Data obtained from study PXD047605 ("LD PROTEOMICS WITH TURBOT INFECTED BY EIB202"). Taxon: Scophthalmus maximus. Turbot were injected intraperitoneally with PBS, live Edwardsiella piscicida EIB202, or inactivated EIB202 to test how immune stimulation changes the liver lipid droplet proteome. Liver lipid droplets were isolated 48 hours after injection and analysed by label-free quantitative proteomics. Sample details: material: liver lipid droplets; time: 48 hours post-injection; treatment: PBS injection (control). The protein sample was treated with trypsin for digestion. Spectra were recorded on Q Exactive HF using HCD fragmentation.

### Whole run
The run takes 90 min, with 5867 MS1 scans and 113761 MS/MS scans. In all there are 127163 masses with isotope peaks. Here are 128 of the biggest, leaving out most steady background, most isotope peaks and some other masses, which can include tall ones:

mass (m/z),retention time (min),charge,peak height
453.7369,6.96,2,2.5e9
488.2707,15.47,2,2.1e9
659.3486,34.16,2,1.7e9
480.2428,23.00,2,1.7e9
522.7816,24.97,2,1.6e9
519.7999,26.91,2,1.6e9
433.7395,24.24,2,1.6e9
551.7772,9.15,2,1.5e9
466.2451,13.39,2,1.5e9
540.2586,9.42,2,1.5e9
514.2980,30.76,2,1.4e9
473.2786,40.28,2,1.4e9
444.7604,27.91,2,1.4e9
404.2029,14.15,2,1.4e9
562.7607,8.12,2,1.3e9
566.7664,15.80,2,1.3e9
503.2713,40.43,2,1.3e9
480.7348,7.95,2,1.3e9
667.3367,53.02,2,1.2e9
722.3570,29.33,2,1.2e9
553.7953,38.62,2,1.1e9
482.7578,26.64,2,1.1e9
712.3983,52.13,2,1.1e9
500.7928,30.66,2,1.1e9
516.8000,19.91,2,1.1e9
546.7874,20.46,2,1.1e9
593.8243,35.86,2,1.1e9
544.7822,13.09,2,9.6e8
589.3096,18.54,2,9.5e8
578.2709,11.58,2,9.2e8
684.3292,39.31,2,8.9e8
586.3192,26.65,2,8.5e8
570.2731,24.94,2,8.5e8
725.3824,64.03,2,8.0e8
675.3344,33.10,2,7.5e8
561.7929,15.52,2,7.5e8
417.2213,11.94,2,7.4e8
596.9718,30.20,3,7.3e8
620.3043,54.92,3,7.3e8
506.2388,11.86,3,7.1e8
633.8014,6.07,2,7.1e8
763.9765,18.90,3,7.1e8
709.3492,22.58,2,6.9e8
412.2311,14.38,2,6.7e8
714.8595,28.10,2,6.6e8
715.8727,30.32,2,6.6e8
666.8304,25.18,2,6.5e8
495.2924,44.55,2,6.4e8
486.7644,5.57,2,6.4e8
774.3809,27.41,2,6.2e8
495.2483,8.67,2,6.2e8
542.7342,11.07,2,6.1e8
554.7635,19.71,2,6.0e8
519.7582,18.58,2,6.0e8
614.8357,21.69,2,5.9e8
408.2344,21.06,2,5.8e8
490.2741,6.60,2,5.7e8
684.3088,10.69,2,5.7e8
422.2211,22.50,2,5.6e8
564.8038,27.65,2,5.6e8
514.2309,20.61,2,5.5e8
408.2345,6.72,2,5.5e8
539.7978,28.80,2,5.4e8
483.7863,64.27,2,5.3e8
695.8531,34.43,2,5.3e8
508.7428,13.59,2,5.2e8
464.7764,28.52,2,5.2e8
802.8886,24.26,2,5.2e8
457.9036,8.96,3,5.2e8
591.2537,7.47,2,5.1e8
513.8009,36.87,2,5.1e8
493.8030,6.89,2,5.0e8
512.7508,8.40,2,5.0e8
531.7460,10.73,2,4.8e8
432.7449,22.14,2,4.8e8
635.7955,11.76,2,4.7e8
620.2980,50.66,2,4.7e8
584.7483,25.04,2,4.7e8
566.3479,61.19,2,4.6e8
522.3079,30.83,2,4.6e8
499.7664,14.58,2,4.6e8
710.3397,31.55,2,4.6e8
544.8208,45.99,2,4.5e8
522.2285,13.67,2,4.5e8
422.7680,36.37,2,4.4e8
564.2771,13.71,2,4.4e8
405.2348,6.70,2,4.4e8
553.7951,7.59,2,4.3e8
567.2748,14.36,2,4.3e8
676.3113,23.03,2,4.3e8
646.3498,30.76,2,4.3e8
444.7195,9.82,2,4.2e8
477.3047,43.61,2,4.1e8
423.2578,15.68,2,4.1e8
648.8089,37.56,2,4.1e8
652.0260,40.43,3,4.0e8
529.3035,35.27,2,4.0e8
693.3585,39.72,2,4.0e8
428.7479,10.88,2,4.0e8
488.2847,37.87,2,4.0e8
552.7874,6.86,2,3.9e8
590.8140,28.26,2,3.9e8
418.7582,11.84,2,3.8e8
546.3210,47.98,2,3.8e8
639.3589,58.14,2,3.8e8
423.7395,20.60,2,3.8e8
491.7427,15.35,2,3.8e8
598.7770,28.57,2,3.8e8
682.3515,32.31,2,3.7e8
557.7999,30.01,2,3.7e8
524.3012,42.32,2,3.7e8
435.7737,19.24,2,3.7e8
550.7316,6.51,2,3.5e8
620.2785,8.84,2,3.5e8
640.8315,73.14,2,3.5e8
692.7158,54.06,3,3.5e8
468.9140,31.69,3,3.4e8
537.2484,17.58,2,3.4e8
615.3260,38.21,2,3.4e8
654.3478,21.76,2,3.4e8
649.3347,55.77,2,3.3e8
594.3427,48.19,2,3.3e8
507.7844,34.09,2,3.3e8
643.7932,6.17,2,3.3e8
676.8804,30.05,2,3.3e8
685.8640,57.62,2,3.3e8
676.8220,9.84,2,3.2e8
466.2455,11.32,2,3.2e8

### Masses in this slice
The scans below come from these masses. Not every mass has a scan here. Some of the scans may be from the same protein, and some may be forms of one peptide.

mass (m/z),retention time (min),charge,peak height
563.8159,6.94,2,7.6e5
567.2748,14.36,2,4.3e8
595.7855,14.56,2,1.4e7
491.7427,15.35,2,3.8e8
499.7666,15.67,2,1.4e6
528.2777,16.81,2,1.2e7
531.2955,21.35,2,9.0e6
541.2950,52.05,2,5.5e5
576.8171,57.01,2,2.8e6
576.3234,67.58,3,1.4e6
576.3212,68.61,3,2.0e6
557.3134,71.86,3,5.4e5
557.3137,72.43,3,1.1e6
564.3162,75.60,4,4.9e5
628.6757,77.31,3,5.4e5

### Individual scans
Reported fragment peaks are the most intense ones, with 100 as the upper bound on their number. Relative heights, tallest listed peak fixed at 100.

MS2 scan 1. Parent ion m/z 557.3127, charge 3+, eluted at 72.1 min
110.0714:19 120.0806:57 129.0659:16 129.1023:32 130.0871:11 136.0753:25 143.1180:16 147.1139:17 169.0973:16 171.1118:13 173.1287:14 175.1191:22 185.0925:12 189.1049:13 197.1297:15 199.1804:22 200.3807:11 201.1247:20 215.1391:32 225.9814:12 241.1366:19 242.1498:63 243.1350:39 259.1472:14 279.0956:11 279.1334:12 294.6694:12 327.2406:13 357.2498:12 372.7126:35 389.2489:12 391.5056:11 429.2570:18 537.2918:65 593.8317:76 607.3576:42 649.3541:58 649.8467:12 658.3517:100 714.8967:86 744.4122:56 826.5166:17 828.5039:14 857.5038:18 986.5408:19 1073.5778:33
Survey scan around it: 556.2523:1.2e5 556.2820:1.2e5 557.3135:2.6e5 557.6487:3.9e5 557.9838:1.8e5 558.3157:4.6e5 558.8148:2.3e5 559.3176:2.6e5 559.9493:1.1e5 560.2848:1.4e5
Identified fragments:
110.0714 → imm(H)
120.0806 → imm(F)
129.0659 → b2
143.1180 → GL-CO internal
171.1118 → GL internal
173.1287 → LS-CO internal
175.1191 → y1
197.1297 → TL-H2O internal
201.1247 → LS internal
215.1391 → TL internal
242.1498 → b3
243.1350 → LE internal
372.7126 → y6²⁺
389.2489 → y3
429.2570 → y7²⁺
537.2918 → y9²⁺
593.8317 → y10²⁺
607.3576 → y5
649.3541 → y11-H2O²⁺
649.8467 → y11-NH3²⁺
658.3517 → y11²⁺
714.8967 → y12²⁺
744.4122 → y6
857.5038 → y7
986.5408 → y8
1073.5778 → y9
Putative IDs:
1. AGLLELSELHAFTLR (confident)

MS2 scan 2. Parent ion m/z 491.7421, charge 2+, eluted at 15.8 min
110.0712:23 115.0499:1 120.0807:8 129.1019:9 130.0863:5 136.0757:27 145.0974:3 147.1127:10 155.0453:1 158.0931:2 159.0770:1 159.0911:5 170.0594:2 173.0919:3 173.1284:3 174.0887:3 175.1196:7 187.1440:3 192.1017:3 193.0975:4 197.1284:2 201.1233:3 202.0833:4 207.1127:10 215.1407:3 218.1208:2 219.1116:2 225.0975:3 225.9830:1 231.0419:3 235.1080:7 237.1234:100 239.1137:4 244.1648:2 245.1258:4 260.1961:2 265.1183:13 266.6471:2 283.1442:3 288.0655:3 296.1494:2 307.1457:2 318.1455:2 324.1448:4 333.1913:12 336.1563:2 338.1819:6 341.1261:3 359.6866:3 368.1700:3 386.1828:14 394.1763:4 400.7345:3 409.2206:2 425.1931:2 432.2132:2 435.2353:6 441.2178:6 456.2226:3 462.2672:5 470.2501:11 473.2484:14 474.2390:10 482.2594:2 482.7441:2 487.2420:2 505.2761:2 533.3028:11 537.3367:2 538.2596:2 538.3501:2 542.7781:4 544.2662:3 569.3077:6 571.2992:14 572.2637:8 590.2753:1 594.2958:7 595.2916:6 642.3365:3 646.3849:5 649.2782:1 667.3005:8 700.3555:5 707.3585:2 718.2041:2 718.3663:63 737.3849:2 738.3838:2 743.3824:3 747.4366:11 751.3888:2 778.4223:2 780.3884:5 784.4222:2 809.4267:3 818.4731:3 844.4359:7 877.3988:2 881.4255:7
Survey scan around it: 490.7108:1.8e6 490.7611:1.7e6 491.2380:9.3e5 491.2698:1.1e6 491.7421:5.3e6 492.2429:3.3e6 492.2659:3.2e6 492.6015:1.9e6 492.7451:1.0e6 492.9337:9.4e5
Identified fragments:
110.0712 → imm(H)
120.0807 → imm(F)
129.1019 → y1-H2O
130.0863 → y1-NH3
136.0757 → imm(Y)
147.1127 → y1
159.0911 → imm(W)
237.1234 → a2
239.1137 → TH internal
265.1183 → b2
296.1494 → HW-CO internal
324.1448 → HW internal
333.1913 → y2
359.6866 → y5²⁺
368.1700 → FTH-H2O internal
386.1828 → FTH internal
394.1763 → b3-H2O
425.1931 → THW internal
432.2132 → y6-H2O²⁺
441.2178 → y6²⁺
470.2501 → y3
571.2992 → y4
572.2637 → FTHW internal
700.3555 → y5-H2O
718.3663 → y5
881.4255 → y6
Putative IDs:
1. TYFTHWK (confident)
Probable second peptide in the scan: YATLATVSR (2+, m/z 491.27): y1 175.1196, b2 235.1080, b3 336.1563, y4 462.2672, y5 533.3028, y6 646.3849, y7 747.4366, y8 818.4731

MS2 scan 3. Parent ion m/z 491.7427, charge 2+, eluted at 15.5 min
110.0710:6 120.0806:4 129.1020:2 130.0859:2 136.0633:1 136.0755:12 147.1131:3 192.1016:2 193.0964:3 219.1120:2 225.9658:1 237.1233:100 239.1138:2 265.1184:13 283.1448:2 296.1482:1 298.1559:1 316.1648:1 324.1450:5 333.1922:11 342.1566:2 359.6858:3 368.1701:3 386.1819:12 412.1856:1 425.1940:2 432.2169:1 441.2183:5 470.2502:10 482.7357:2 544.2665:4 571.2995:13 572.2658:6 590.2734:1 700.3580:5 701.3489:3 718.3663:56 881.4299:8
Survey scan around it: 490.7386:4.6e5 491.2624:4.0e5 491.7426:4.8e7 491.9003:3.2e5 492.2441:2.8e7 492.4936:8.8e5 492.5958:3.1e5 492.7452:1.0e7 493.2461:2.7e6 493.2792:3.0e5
The same precursor as scan 2 and at about the same time. The peaks in common include that scan's y1, y2, y3, y4, y5, y5²⁺, y6 and y6²⁺.
Identified fragments:
110.0710 → imm(H)
120.0806 → imm(F)
129.1020 → y1-H2O
130.0859 → y1-NH3
136.0755 → imm(Y)
147.1131 → y1
237.1233 → a2
239.1138 → TH internal
265.1184 → b2
296.1482 → HW-CO internal
316.1648 → y2-NH3
324.1450 → HW internal
333.1922 → y2
359.6858 → y5²⁺
368.1701 → FTH-H2O internal
386.1819 → FTH internal
412.1856 → b3
425.1940 → THW internal
432.2169 → y6-H2O²⁺
441.2183 → y6²⁺
470.2502 → y3
482.7357 → precursor-H2O²⁺
571.2995 → y4
700.3580 → y5-H2O
718.3663 → y5
881.4299 → y6
Putative IDs:
1. TYFTHWK (confident)

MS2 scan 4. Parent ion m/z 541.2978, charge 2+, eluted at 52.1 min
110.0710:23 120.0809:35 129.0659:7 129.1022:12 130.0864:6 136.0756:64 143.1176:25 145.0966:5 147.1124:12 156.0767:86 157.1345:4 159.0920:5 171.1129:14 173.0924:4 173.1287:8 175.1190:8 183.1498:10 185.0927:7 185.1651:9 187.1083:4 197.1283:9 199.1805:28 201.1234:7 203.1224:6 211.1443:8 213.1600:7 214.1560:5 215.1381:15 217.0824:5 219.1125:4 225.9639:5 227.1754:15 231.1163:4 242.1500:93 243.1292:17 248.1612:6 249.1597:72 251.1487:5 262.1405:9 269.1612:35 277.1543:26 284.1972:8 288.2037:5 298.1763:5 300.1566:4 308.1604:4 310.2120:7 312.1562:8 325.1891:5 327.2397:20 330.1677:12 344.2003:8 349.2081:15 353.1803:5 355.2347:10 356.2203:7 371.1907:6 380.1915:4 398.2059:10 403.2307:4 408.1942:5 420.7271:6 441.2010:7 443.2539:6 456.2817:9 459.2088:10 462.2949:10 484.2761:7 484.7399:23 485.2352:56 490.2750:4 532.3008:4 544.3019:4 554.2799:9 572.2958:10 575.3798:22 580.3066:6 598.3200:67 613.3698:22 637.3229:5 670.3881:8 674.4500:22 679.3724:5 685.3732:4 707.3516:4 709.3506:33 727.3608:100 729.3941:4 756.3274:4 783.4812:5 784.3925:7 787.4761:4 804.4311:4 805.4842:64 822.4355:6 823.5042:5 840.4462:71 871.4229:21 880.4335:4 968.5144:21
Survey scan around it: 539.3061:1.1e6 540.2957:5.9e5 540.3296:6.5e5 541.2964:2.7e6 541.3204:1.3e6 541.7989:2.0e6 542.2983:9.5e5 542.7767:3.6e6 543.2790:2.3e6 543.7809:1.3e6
Against scan 1, this peptide measures about 588.34 Da lighter. Recurring here: that scan's b2 and b3. Moved by the same mass, divided by the ion's charge: scan 1's y6 to 156.0767 (y1 here), y7 to 269.1612 (y2 here), y8 to 398.2059 (y3 here), y9 to 485.2352 (y4 here), y12²⁺ to 420.7271 (y7²⁺ here).
Identified fragments:
110.0710 → imm(H)
129.0659 → b2
143.1176 → GL-CO internal
156.0767 → y1
171.1129 → GL internal
173.1287 → LS-CO internal
199.1805 → LL-CO internal
201.1234 → LS internal
214.1560 → a3
217.0824 → SE internal
227.1754 → LL internal
242.1500 → b3
251.1487 → y2-H2O
269.1612 → y2
284.1972 → GLL internal
312.1562 → ELS-H2O internal
327.2397 → a4
330.1677 → ELS internal
355.2347 → b4
356.2203 → LLE internal
380.1915 → y3-H2O
398.2059 → y3
420.7271 → y7²⁺
456.2817 → a5
459.2088 → ELSE internal
484.2761 → b5
485.2352 → y4
580.3066 → y5-H2O
598.3200 → y5
709.3506 → y6-H2O
727.3608 → y6
822.4355 → y7-H2O
840.4462 → y7
Putative IDs:
1. AGLLELSELH (confident)

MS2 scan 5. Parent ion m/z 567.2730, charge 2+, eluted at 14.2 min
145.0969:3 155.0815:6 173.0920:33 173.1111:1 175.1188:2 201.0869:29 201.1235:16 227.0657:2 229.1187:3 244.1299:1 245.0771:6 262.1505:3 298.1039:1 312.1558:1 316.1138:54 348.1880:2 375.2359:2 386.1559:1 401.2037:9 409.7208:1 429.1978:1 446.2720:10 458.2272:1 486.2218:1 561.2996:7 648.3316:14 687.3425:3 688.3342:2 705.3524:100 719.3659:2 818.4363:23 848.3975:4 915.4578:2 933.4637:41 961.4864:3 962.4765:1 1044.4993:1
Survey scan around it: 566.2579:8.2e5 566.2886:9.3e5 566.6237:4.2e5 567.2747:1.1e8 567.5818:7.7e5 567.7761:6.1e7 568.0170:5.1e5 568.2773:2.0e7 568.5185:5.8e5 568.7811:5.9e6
Identified fragments:
173.0920 → a2
175.1188 → y1
201.0869 → b2
201.1235 → LS internal
227.0657 → ED-H2O internal
229.1187 → DI internal
245.0771 → ED internal
262.1505 → y2
298.1039 → b3-H2O
316.1138 → b3
375.2359 → y3
401.2037 → a4
409.7208 → y8²⁺
429.1978 → b4
446.2720 → y4
458.2272 → y9-H2O²⁺
486.2218 → b5
561.2996 → y5
648.3316 → y6
687.3425 → y7-H2O
705.3524 → y7
818.4363 → y8
915.4578 → y9-H2O
933.4637 → y9
1044.4993 → y10-H2O
Putative IDs:
1. AEDIGSDALSR (confident)

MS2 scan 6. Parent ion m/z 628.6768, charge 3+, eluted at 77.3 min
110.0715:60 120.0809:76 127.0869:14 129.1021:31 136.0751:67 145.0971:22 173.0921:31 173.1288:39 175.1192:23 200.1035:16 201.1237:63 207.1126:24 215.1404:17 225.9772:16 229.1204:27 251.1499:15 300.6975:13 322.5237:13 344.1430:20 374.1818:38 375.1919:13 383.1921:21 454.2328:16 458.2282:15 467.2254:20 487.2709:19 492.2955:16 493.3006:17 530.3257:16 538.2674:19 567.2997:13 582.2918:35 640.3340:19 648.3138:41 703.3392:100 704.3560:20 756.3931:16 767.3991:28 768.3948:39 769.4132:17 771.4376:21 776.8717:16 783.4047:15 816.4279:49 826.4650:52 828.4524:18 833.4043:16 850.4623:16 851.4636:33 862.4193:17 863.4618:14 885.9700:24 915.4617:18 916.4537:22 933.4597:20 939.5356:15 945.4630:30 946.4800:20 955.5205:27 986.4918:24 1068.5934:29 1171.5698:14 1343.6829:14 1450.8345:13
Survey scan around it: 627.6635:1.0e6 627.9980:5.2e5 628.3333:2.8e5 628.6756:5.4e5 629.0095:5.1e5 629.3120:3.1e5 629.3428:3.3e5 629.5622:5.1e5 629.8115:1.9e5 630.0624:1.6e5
Identified fragments:
110.0715 → imm(H)
120.0809 → imm(F)
201.1237 → a2
229.1204 → b2
344.1430 → b3
374.1818 → y3
467.2254 → SELH internal
487.2709 → y4
703.3392 → y6
816.4279 → y7
826.4650 → b8
828.4524 → y15²⁺
851.4636 → b16-NH3²⁺
885.9700 → y16²⁺
939.5356 → b9
945.4630 → y8
1068.5934 → b10
Putative IDs:
1. IDDLKAGLLELSELHAF (confident)

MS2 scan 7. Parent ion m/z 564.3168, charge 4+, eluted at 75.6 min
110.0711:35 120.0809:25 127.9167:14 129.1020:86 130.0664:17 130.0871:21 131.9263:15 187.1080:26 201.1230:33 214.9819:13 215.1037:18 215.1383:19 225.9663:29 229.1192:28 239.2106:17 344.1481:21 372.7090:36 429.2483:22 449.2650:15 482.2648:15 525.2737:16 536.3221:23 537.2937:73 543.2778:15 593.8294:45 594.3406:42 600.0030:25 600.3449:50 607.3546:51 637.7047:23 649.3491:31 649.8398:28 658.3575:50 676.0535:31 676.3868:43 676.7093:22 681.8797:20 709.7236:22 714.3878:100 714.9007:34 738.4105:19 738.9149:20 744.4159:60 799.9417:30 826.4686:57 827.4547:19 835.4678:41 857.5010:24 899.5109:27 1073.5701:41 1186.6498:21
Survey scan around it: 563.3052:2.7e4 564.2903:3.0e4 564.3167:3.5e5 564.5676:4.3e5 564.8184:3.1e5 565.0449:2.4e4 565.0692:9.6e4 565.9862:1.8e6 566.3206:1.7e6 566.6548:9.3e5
Against scan 6, this peptide measures about 370.23 Da heavier. Recurring here: that scan's b2, b3 and b8. Shifted by that mass: that scan's y3 to 744.4159 (y6 here), y4 to 857.5010 (y7 here), y6 to 1073.5701 (y9 here), y7 to 1186.6498 (y10 here).
Identified fragments:
110.0711 → imm(H)
120.0809 → imm(F)
201.1230 → a2
215.1383 → TL internal
229.1192 → b2
344.1481 → b3
372.7090 → y6²⁺
429.2483 → y7²⁺
536.3221 → y4
537.2937 → y9²⁺
593.8294 → y10²⁺
600.0030 → y16³⁺
607.3546 → y5
637.7047 → y17³⁺
649.3491 → y11-H2O²⁺
649.8398 → y11-NH3²⁺
658.3575 → y11²⁺
676.0535 → y18³⁺
676.3868 → y18³⁺ 13C
714.3878 → y19³⁺
714.9007 → y12²⁺
744.4159 → y6
799.9417 → y14²⁺
826.4686 → b8
835.4678 → y15²⁺
857.5010 → y7
899.5109 → y16²⁺
1073.5701 → y9
1186.6498 → y10
Putative IDs:
1. IDDLKAGLLELSELHAFTLR (confident)

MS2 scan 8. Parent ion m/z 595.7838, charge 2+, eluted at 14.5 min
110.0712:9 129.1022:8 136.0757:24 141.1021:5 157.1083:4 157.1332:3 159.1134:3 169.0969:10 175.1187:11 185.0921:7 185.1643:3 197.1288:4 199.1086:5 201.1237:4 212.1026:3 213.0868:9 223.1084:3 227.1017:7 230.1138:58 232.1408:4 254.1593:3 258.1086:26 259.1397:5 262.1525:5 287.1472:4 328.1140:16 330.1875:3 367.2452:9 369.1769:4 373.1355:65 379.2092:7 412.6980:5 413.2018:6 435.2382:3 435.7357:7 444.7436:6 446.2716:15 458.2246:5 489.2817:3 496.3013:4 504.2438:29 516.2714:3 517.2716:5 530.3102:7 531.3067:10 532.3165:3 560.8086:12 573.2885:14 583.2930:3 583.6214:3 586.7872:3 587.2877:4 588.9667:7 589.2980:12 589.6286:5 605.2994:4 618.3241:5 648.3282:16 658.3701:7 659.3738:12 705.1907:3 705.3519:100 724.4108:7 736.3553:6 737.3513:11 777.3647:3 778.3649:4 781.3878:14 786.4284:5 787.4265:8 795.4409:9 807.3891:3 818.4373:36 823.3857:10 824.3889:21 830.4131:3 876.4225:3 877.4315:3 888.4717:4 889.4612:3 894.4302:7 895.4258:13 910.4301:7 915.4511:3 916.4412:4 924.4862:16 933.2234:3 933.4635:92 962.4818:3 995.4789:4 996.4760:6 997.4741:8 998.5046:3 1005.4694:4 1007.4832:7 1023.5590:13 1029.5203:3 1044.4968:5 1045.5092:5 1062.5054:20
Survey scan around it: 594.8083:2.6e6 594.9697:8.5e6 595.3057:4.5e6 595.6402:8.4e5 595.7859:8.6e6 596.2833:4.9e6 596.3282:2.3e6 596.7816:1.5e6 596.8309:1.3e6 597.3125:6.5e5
Compared with scan 5, this peptide measures about 57.02 Da heavier. The peaks in common include that scan's y1, y2, y4, y6, y7, y8 and y9. Shifted by that mass: scan 5's b2 to 258.1086, b3 to 373.1355.
Identified fragments:
157.1083 → y1-H2O
175.1187 → y1
201.1237 → LS internal
230.1138 → a2
258.1086 → b2
262.1525 → y2
373.1355 → b3
446.2716 → y4
648.3282 → y6
705.3519 → y7
818.4373 → y8
915.4511 → y9-H2O
916.4412 → y9-NH3
933.4635 → y9
1044.4968 → y10-H2O
1045.5092 → y10-H2O 13C
1062.5054 → y10
Putative IDs:
1. [Carbamidomethyl]-AEDIGSDALSR (leaning)

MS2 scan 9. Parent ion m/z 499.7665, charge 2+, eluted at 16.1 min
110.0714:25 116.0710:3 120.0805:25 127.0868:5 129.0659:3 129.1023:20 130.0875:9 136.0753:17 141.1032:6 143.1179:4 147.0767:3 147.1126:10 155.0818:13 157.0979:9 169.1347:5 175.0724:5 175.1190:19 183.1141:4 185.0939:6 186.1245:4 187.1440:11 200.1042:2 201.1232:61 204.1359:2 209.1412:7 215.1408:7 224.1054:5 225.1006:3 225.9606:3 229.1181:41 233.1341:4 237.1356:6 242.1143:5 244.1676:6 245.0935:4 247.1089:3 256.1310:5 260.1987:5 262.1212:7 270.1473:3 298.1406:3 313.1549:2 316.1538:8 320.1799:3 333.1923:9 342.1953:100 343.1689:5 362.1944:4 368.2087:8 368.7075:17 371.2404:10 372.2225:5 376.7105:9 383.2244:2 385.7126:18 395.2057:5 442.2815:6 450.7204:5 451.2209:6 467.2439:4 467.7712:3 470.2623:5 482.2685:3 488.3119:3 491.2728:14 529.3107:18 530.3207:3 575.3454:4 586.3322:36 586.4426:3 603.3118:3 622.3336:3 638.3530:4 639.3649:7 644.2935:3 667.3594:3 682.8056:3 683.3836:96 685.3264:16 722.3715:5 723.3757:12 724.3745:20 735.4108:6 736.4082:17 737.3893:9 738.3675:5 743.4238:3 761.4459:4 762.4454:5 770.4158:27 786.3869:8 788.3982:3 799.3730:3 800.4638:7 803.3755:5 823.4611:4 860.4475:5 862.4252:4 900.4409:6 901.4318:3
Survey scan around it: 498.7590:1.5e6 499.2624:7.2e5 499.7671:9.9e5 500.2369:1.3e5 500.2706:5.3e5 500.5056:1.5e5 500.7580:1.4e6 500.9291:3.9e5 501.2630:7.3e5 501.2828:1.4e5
Identified fragments:
127.0868 → PG-CO internal
155.0818 → PG internal
157.0979 → SP-CO internal
175.1190 → y1
185.0939 → SP internal
201.1232 → a2
224.1054 → SPG-H2O internal
229.1181 → b2
242.1143 → SPG internal
256.1310 → SAP internal
298.1406 → b3-H2O
316.1538 → b3
333.1923 → y7-H2O²⁺
342.1953 → y7²⁺
371.2404 → y3
376.7105 → y8-H2O²⁺
385.7126 → y8²⁺
442.2815 → y4
529.3107 → y5
586.3322 → y6
683.3836 → y7
770.4158 → y8
Putative IDs:
1. DLSPGSAPVR (confident)

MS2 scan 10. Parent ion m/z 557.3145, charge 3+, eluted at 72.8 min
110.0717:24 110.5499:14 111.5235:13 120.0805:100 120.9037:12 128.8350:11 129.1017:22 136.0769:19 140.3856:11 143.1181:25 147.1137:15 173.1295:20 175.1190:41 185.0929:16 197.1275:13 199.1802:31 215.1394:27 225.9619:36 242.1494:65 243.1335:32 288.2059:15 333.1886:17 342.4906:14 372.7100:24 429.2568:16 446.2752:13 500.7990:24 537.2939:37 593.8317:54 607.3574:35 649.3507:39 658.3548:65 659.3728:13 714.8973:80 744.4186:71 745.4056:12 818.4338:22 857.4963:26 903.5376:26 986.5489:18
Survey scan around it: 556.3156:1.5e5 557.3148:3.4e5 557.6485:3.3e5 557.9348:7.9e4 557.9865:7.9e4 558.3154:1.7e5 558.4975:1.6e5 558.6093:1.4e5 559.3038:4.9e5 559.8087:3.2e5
Same precursor as scan 1. Recurring here: that scan's y6²⁺, y7, y7²⁺, y8, y9²⁺, y10²⁺, y11²⁺ and y12²⁺.
Identified fragments:
110.0717 → imm(H)
120.0805 → imm(F)
175.1190 → y1
197.1275 → TL-H2O internal
215.1394 → TL internal
242.1494 → b3
243.1335 → LE internal
288.2059 → y2
372.7100 → y6²⁺
429.2568 → y7²⁺
537.2939 → y9²⁺
593.8317 → y10²⁺
607.3574 → y5
649.3507 → y11-H2O²⁺
658.3548 → y11²⁺
714.8973 → y12²⁺
744.4186 → y6
857.4963 → y7
986.5489 → y8
Putative IDs:
1. AGLLELSELHAFTLR (confident)

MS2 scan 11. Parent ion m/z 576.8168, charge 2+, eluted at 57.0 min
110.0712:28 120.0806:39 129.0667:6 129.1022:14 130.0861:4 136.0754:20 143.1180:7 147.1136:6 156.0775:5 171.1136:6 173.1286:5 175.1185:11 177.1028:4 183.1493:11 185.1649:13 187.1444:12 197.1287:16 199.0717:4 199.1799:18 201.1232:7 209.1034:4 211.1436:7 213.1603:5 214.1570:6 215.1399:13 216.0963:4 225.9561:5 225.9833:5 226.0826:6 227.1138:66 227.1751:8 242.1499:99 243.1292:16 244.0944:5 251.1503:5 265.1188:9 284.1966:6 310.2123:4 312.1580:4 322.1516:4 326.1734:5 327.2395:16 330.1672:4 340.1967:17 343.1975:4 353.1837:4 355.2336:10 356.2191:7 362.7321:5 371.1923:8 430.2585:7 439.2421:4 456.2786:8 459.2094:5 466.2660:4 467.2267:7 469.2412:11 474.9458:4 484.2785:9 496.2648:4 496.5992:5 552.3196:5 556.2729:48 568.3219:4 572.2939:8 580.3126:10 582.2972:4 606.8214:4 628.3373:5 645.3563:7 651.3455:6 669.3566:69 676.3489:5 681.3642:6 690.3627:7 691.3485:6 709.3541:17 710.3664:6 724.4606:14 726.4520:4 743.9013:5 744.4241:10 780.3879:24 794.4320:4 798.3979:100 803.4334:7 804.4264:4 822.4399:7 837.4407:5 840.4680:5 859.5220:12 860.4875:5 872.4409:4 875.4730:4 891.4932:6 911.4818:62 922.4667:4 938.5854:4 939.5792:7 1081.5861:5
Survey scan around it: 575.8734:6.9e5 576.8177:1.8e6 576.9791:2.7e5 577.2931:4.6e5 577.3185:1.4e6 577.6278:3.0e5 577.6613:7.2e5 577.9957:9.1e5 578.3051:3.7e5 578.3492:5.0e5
Compared with scan 4, the neutral mass is about 71.04 Da heavier. The peaks in common include that scan's b2, b3, b4 and b5. Shifted by that mass: scan 4's y1 to 227.1138 (y2 here), y2 to 340.1967 (y3 here), y3 to 469.2412 (y4 here), y4 to 556.2729 (y5 here), y5 to 669.3566 (y6 here).
Identified fragments:
110.0712 → imm(H)
129.0667 → b2
143.1180 → GL-CO internal
171.1136 → GL internal
173.1286 → LS-CO internal
199.1799 → LL-CO internal
201.1232 → LS internal
209.1034 → y2-H2O
214.1570 → a3
227.1138 → y2
227.1751 → LL internal
242.1499 → b3
251.1503 → LH internal
284.1966 → GLL internal
312.1580 → ELS-H2O internal
326.1734 → y6-H2O²⁺
327.2395 → a4
330.1672 → ELS internal
340.1967 → y3
355.2336 → b4
356.2191 → LLE internal
456.2786 → a5
459.2094 → ELSE internal
466.2660 → b5-H2O
467.2267 → SELH internal
469.2412 → y4
484.2785 → b5
556.2729 → y5
651.3455 → y6-H2O
669.3566 → y6
780.3879 → y7-H2O
798.3979 → y7
911.4818 → y8
1081.5861 → y10
Putative IDs:
1. AGLLELSELHA (confident)

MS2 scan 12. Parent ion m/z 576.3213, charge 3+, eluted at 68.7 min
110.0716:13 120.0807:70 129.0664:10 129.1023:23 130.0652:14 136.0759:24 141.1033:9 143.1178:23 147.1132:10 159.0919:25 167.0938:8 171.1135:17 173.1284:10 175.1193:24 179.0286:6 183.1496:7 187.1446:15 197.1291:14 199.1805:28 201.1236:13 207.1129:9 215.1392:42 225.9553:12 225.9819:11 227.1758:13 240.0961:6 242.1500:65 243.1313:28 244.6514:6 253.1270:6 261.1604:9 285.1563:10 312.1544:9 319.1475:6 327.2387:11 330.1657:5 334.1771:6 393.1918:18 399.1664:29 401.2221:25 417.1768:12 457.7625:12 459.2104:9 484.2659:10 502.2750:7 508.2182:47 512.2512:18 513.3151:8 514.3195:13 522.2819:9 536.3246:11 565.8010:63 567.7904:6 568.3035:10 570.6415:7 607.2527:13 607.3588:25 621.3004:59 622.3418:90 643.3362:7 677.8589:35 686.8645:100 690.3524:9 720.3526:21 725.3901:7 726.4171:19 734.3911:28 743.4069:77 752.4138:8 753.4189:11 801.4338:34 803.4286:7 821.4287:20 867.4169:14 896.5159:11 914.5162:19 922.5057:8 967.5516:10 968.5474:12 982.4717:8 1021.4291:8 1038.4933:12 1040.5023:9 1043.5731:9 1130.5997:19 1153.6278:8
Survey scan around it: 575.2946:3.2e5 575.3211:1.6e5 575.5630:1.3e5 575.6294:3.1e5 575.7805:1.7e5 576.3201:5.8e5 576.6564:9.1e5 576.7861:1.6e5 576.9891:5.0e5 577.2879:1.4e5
Against scan 10, this peptide measures about 57.02 Da heavier. The peaks in common include that scan's b3, y1 and y5. Shifted by that mass, divided by the ion's charge: scan 10's y6 to 801.4338, y6²⁺ to 401.2221, y7 to 914.5162, y7²⁺ to 457.7625, y8 to 1043.5731.
Identified fragments:
110.0716 → imm(H)
120.0807 → imm(F)
129.0664 → b2
143.1178 → GL-CO internal
171.1135 → GL internal
173.1284 → LS-CO internal
175.1193 → y1
187.1446 → TL-CO internal
197.1291 → TL-H2O internal
199.1805 → LL-CO internal
201.1236 → LS internal
215.1392 → TL internal
227.1758 → LL internal
242.1500 → b3
312.1544 → ELS-H2O internal
330.1657 → ELS internal
401.2221 → y6²⁺
457.7625 → y7²⁺
459.2104 → ELSE internal
522.2819 → y8²⁺
536.3246 → y4
565.8010 → y9²⁺
570.6415 → precursor-NH3³⁺
607.3588 → y5
622.3418 → y10²⁺
677.8589 → y11-H2O²⁺
686.8645 → y11²⁺
734.3911 → y12-H2O²⁺
743.4069 → y12²⁺
801.4338 → y6
896.5159 → y7-H2O
914.5162 → y7
1043.5731 → y8
1130.5997 → y9
Putative IDs:
1. AGLLELSELH[Carbamidomethyl]AFTLR (fairly confident)

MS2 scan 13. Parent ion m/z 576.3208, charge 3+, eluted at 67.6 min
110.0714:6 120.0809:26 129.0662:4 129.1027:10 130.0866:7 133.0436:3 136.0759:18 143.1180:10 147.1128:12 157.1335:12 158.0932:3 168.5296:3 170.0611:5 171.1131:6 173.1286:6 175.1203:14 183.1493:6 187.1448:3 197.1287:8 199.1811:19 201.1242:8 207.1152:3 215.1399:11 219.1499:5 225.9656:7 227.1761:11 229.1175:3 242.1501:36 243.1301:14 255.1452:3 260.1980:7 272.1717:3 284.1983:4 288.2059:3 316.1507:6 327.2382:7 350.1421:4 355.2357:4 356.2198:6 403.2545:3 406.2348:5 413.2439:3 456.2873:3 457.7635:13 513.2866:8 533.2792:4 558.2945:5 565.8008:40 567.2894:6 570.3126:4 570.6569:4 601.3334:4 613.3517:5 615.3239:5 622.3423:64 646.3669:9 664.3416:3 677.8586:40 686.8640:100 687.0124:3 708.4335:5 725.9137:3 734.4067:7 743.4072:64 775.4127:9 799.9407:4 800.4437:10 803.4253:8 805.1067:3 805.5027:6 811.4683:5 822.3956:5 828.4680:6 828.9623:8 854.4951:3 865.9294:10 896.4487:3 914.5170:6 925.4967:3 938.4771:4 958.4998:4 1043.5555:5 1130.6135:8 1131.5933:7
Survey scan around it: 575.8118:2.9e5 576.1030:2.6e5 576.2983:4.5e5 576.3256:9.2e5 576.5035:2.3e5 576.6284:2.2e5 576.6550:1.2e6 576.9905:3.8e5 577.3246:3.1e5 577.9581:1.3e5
Same precursor as scan 12. Recurring here: scan 12's y7, y7²⁺, y8, y9, y9²⁺, y10²⁺, y11²⁺ and y12²⁺.
Identified fragments:
110.0714 → imm(H)
120.0809 → imm(F)
129.0662 → b2
143.1180 → GL-CO internal
158.0932 → y1-NH3
171.1131 → GL internal
173.1286 → LS-CO internal
175.1203 → y1
187.1448 → TL-CO internal
197.1287 → TL-H2O internal
199.1811 → LL-CO internal
201.1242 → LS internal
215.1399 → TL internal
227.1761 → LL internal
242.1501 → b3
284.1983 → GLL internal
288.2059 → y2
327.2382 → a4
355.2357 → b4
356.2198 → LLE internal
457.7635 → y7²⁺
513.2866 → y8-H2O²⁺
565.8008 → y9²⁺
570.3126 → precursor-H2O³⁺
570.6569 → precursor-NH3³⁺
622.3423 → y10²⁺
677.8586 → y11-H2O²⁺
686.8640 → y11²⁺
734.4067 → y12-H2O²⁺
743.4072 → y12²⁺
799.9407 → y13²⁺
828.4680 → y14²⁺
828.9623 → y14²⁺ 13C
914.5170 → y7
1043.5555 → y8
1130.6135 → y9
Putative IDs:
1. AGLLELSELH[Carbamidomethyl]AFTLR (leaning)

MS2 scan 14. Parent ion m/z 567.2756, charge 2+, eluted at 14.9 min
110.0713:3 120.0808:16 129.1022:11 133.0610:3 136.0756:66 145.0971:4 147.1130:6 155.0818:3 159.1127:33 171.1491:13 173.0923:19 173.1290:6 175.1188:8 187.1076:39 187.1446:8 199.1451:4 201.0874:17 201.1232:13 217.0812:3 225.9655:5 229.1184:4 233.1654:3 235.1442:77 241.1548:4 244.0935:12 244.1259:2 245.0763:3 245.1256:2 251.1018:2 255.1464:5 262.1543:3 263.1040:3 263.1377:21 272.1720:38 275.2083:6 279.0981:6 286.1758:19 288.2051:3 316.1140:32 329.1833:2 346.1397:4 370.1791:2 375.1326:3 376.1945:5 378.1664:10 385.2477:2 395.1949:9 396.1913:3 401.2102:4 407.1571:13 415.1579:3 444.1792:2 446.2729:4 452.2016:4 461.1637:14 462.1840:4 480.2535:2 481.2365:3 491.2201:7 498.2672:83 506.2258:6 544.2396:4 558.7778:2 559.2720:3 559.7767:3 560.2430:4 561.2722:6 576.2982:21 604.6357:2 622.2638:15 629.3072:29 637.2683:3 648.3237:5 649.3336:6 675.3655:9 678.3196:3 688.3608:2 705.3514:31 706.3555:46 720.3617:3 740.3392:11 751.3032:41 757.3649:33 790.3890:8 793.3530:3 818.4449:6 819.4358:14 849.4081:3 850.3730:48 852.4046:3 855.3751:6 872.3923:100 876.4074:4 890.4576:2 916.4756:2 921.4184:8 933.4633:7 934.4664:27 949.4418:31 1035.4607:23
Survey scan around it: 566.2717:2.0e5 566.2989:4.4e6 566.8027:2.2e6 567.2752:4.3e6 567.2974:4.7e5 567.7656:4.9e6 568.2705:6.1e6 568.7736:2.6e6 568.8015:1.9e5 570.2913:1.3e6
Same precursor as scan 5. Shared peaks include scan 5's b3, y1, y2, y4, y6, y7, y8 and y9.
Identified fragments:
173.0923 → a2
175.1188 → y1
201.0874 → b2
245.1256 → y2-NH3
262.1543 → y2
316.1140 → b3
401.2102 → y8-NH3²⁺
446.2729 → y4
648.3237 → y6
705.3514 → y7
818.4449 → y8
872.3923 → b9
933.4633 → y9
Putative IDs:
1. AEDIGSDALSR (confident)

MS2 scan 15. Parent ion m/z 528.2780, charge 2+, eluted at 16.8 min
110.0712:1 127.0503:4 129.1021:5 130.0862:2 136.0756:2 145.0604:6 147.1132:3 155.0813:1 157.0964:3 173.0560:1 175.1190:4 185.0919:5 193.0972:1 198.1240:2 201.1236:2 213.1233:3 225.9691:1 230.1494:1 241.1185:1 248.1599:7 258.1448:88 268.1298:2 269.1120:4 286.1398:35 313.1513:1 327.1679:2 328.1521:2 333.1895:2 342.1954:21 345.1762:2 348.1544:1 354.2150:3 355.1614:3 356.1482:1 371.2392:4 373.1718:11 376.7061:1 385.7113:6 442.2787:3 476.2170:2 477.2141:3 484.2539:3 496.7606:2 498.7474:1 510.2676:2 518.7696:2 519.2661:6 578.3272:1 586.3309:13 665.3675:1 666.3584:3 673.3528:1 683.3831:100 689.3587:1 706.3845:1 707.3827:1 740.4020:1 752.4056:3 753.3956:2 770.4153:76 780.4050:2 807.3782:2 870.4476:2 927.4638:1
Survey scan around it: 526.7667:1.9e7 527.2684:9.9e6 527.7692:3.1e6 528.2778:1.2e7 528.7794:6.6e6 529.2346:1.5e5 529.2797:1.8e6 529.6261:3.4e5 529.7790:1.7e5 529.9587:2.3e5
Compared with scan 9, this peptide measures about 57.02 Da heavier. Recurring here: that scan's y1, y3, y4, y6, y7, y7²⁺, y8 and y8²⁺. Moved by the same mass: scan 9's b2 to 286.1398, b3 to 373.1718.
Identified fragments:
145.0604 → a1
155.0813 → PG internal
157.0964 → SP-CO internal
173.0560 → b1
175.1190 → y1
185.0919 → SP internal
201.1236 → LS internal
258.1448 → a2
268.1298 → b2-H2O
286.1398 → b2
313.1513 → PGSA internal
333.1895 → y7-H2O²⁺
342.1954 → y7²⁺
345.1762 → a3
354.2150 → y3-NH3
355.1614 → b3-H2O
371.2392 → y3
373.1718 → b3
376.7061 → y8-H2O²⁺
385.7113 → y8²⁺
442.2787 → y4
586.3309 → y6
665.3675 → y7-H2O
666.3584 → y7-NH3
683.3831 → y7
752.4056 → y8-H2O
753.3956 → y8-NH3
770.4153 → y8
Putative IDs:
1. [Carbamidomethyl]-DLSPGSAPVR (tentative)
2. D[Carbamidomethyl]LSPGSAPVR (doubtful)
These differ only in where the modification sits.

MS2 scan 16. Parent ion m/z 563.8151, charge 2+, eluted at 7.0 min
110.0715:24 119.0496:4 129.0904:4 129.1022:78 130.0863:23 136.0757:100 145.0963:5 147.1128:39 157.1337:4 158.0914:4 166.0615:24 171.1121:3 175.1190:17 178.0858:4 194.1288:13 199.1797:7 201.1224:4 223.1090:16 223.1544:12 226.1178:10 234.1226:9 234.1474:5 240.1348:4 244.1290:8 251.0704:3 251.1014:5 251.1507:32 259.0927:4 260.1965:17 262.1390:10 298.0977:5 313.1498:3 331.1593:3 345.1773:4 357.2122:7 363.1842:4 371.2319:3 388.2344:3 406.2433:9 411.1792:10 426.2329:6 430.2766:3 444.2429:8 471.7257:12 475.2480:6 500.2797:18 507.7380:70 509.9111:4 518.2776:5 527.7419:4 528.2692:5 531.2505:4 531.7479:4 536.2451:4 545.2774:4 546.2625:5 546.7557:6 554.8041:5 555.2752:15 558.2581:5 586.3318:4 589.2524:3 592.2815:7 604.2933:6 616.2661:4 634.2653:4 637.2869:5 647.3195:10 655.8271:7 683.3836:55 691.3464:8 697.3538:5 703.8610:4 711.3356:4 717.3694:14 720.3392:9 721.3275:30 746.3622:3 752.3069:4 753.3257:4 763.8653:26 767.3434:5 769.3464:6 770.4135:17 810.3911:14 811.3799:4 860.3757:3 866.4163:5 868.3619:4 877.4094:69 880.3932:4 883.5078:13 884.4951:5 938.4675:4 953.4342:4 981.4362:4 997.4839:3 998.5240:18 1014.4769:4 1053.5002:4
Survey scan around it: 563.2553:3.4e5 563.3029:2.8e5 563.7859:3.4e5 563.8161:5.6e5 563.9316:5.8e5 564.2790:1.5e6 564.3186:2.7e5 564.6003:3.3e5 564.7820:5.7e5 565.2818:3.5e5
Against scan 9, this peptide measures about 128.10 Da heavier. Shared peaks include scan 9's y1, y6, y7 and y8. Moved by the same mass: scan 9's b2 to 357.2122 (b3 here), b3 to 444.2429 (b4 here).
Identified fragments:
158.0914 → y1-NH3
175.1190 → y1
226.1178 → b2-H2O
244.1290 → b2
357.2122 → b3
426.2329 → b4-H2O
444.2429 → b4
554.8041 → precursor-H2O²⁺
586.3318 → y6
683.3836 → y7
770.4135 → y8
883.5078 → y9
998.5240 → y10
Putative IDs:
1. KDLSPGSAPVR (confident)

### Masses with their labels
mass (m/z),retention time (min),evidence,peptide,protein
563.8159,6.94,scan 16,KDLSPGSAPVR,Alpha-type globin (A0EZW6)
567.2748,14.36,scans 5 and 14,AEDIGSDALSR,Alpha-type globin (A0EZW6)
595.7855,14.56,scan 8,[Carbamidomethyl]-AEDIGSDALSR (uncertain),"Alpha-type globin (A0EZW6), if the peptide is right"
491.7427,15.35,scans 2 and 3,TYFTHWK,Alpha-type globin (A0EZW6)
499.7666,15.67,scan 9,DLSPGSAPVR,Alpha-type globin (A0EZW6)
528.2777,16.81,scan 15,[Carbamidomethyl]-DLSPGSAPVR (site uncertain),Alpha-type globin (A0EZW6)
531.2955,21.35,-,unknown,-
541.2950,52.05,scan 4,AGLLELSELH,Alpha-type globin (A0EZW6)
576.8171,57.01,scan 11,AGLLELSELHA,Alpha-type globin (A0EZW6)
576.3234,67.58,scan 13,AGLLELSELH[Carbamidomethyl]AFTLR (uncertain),"Alpha-type globin (A0EZW6), if the peptide is right"
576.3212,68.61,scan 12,AGLLELSELH[Carbamidomethyl]AFTLR,Alpha-type globin (A0EZW6)
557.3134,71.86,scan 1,AGLLELSELHAFTLR,Alpha-type globin (A0EZW6)
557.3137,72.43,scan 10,AGLLELSELHAFTLR,Alpha-type globin (A0EZW6)
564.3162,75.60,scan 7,IDDLKAGLLELSELHAFTLR,Alpha-type globin (A0EZW6)
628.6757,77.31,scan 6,IDDLKAGLLELSELHAF,Alpha-type globin (A0EZW6)

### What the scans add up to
- Scans 1, 2, 3, 4, 5, 6, 7, 9, 10, 11, 12, 14, 15 and 16: 9 peptides of Alpha-type globin (SMAX5B_020868, A0EZW6). These scans cover residues 23-33, 43-59 and 76-95 of its 144 residues. Scans 8 and 13 may belong here too.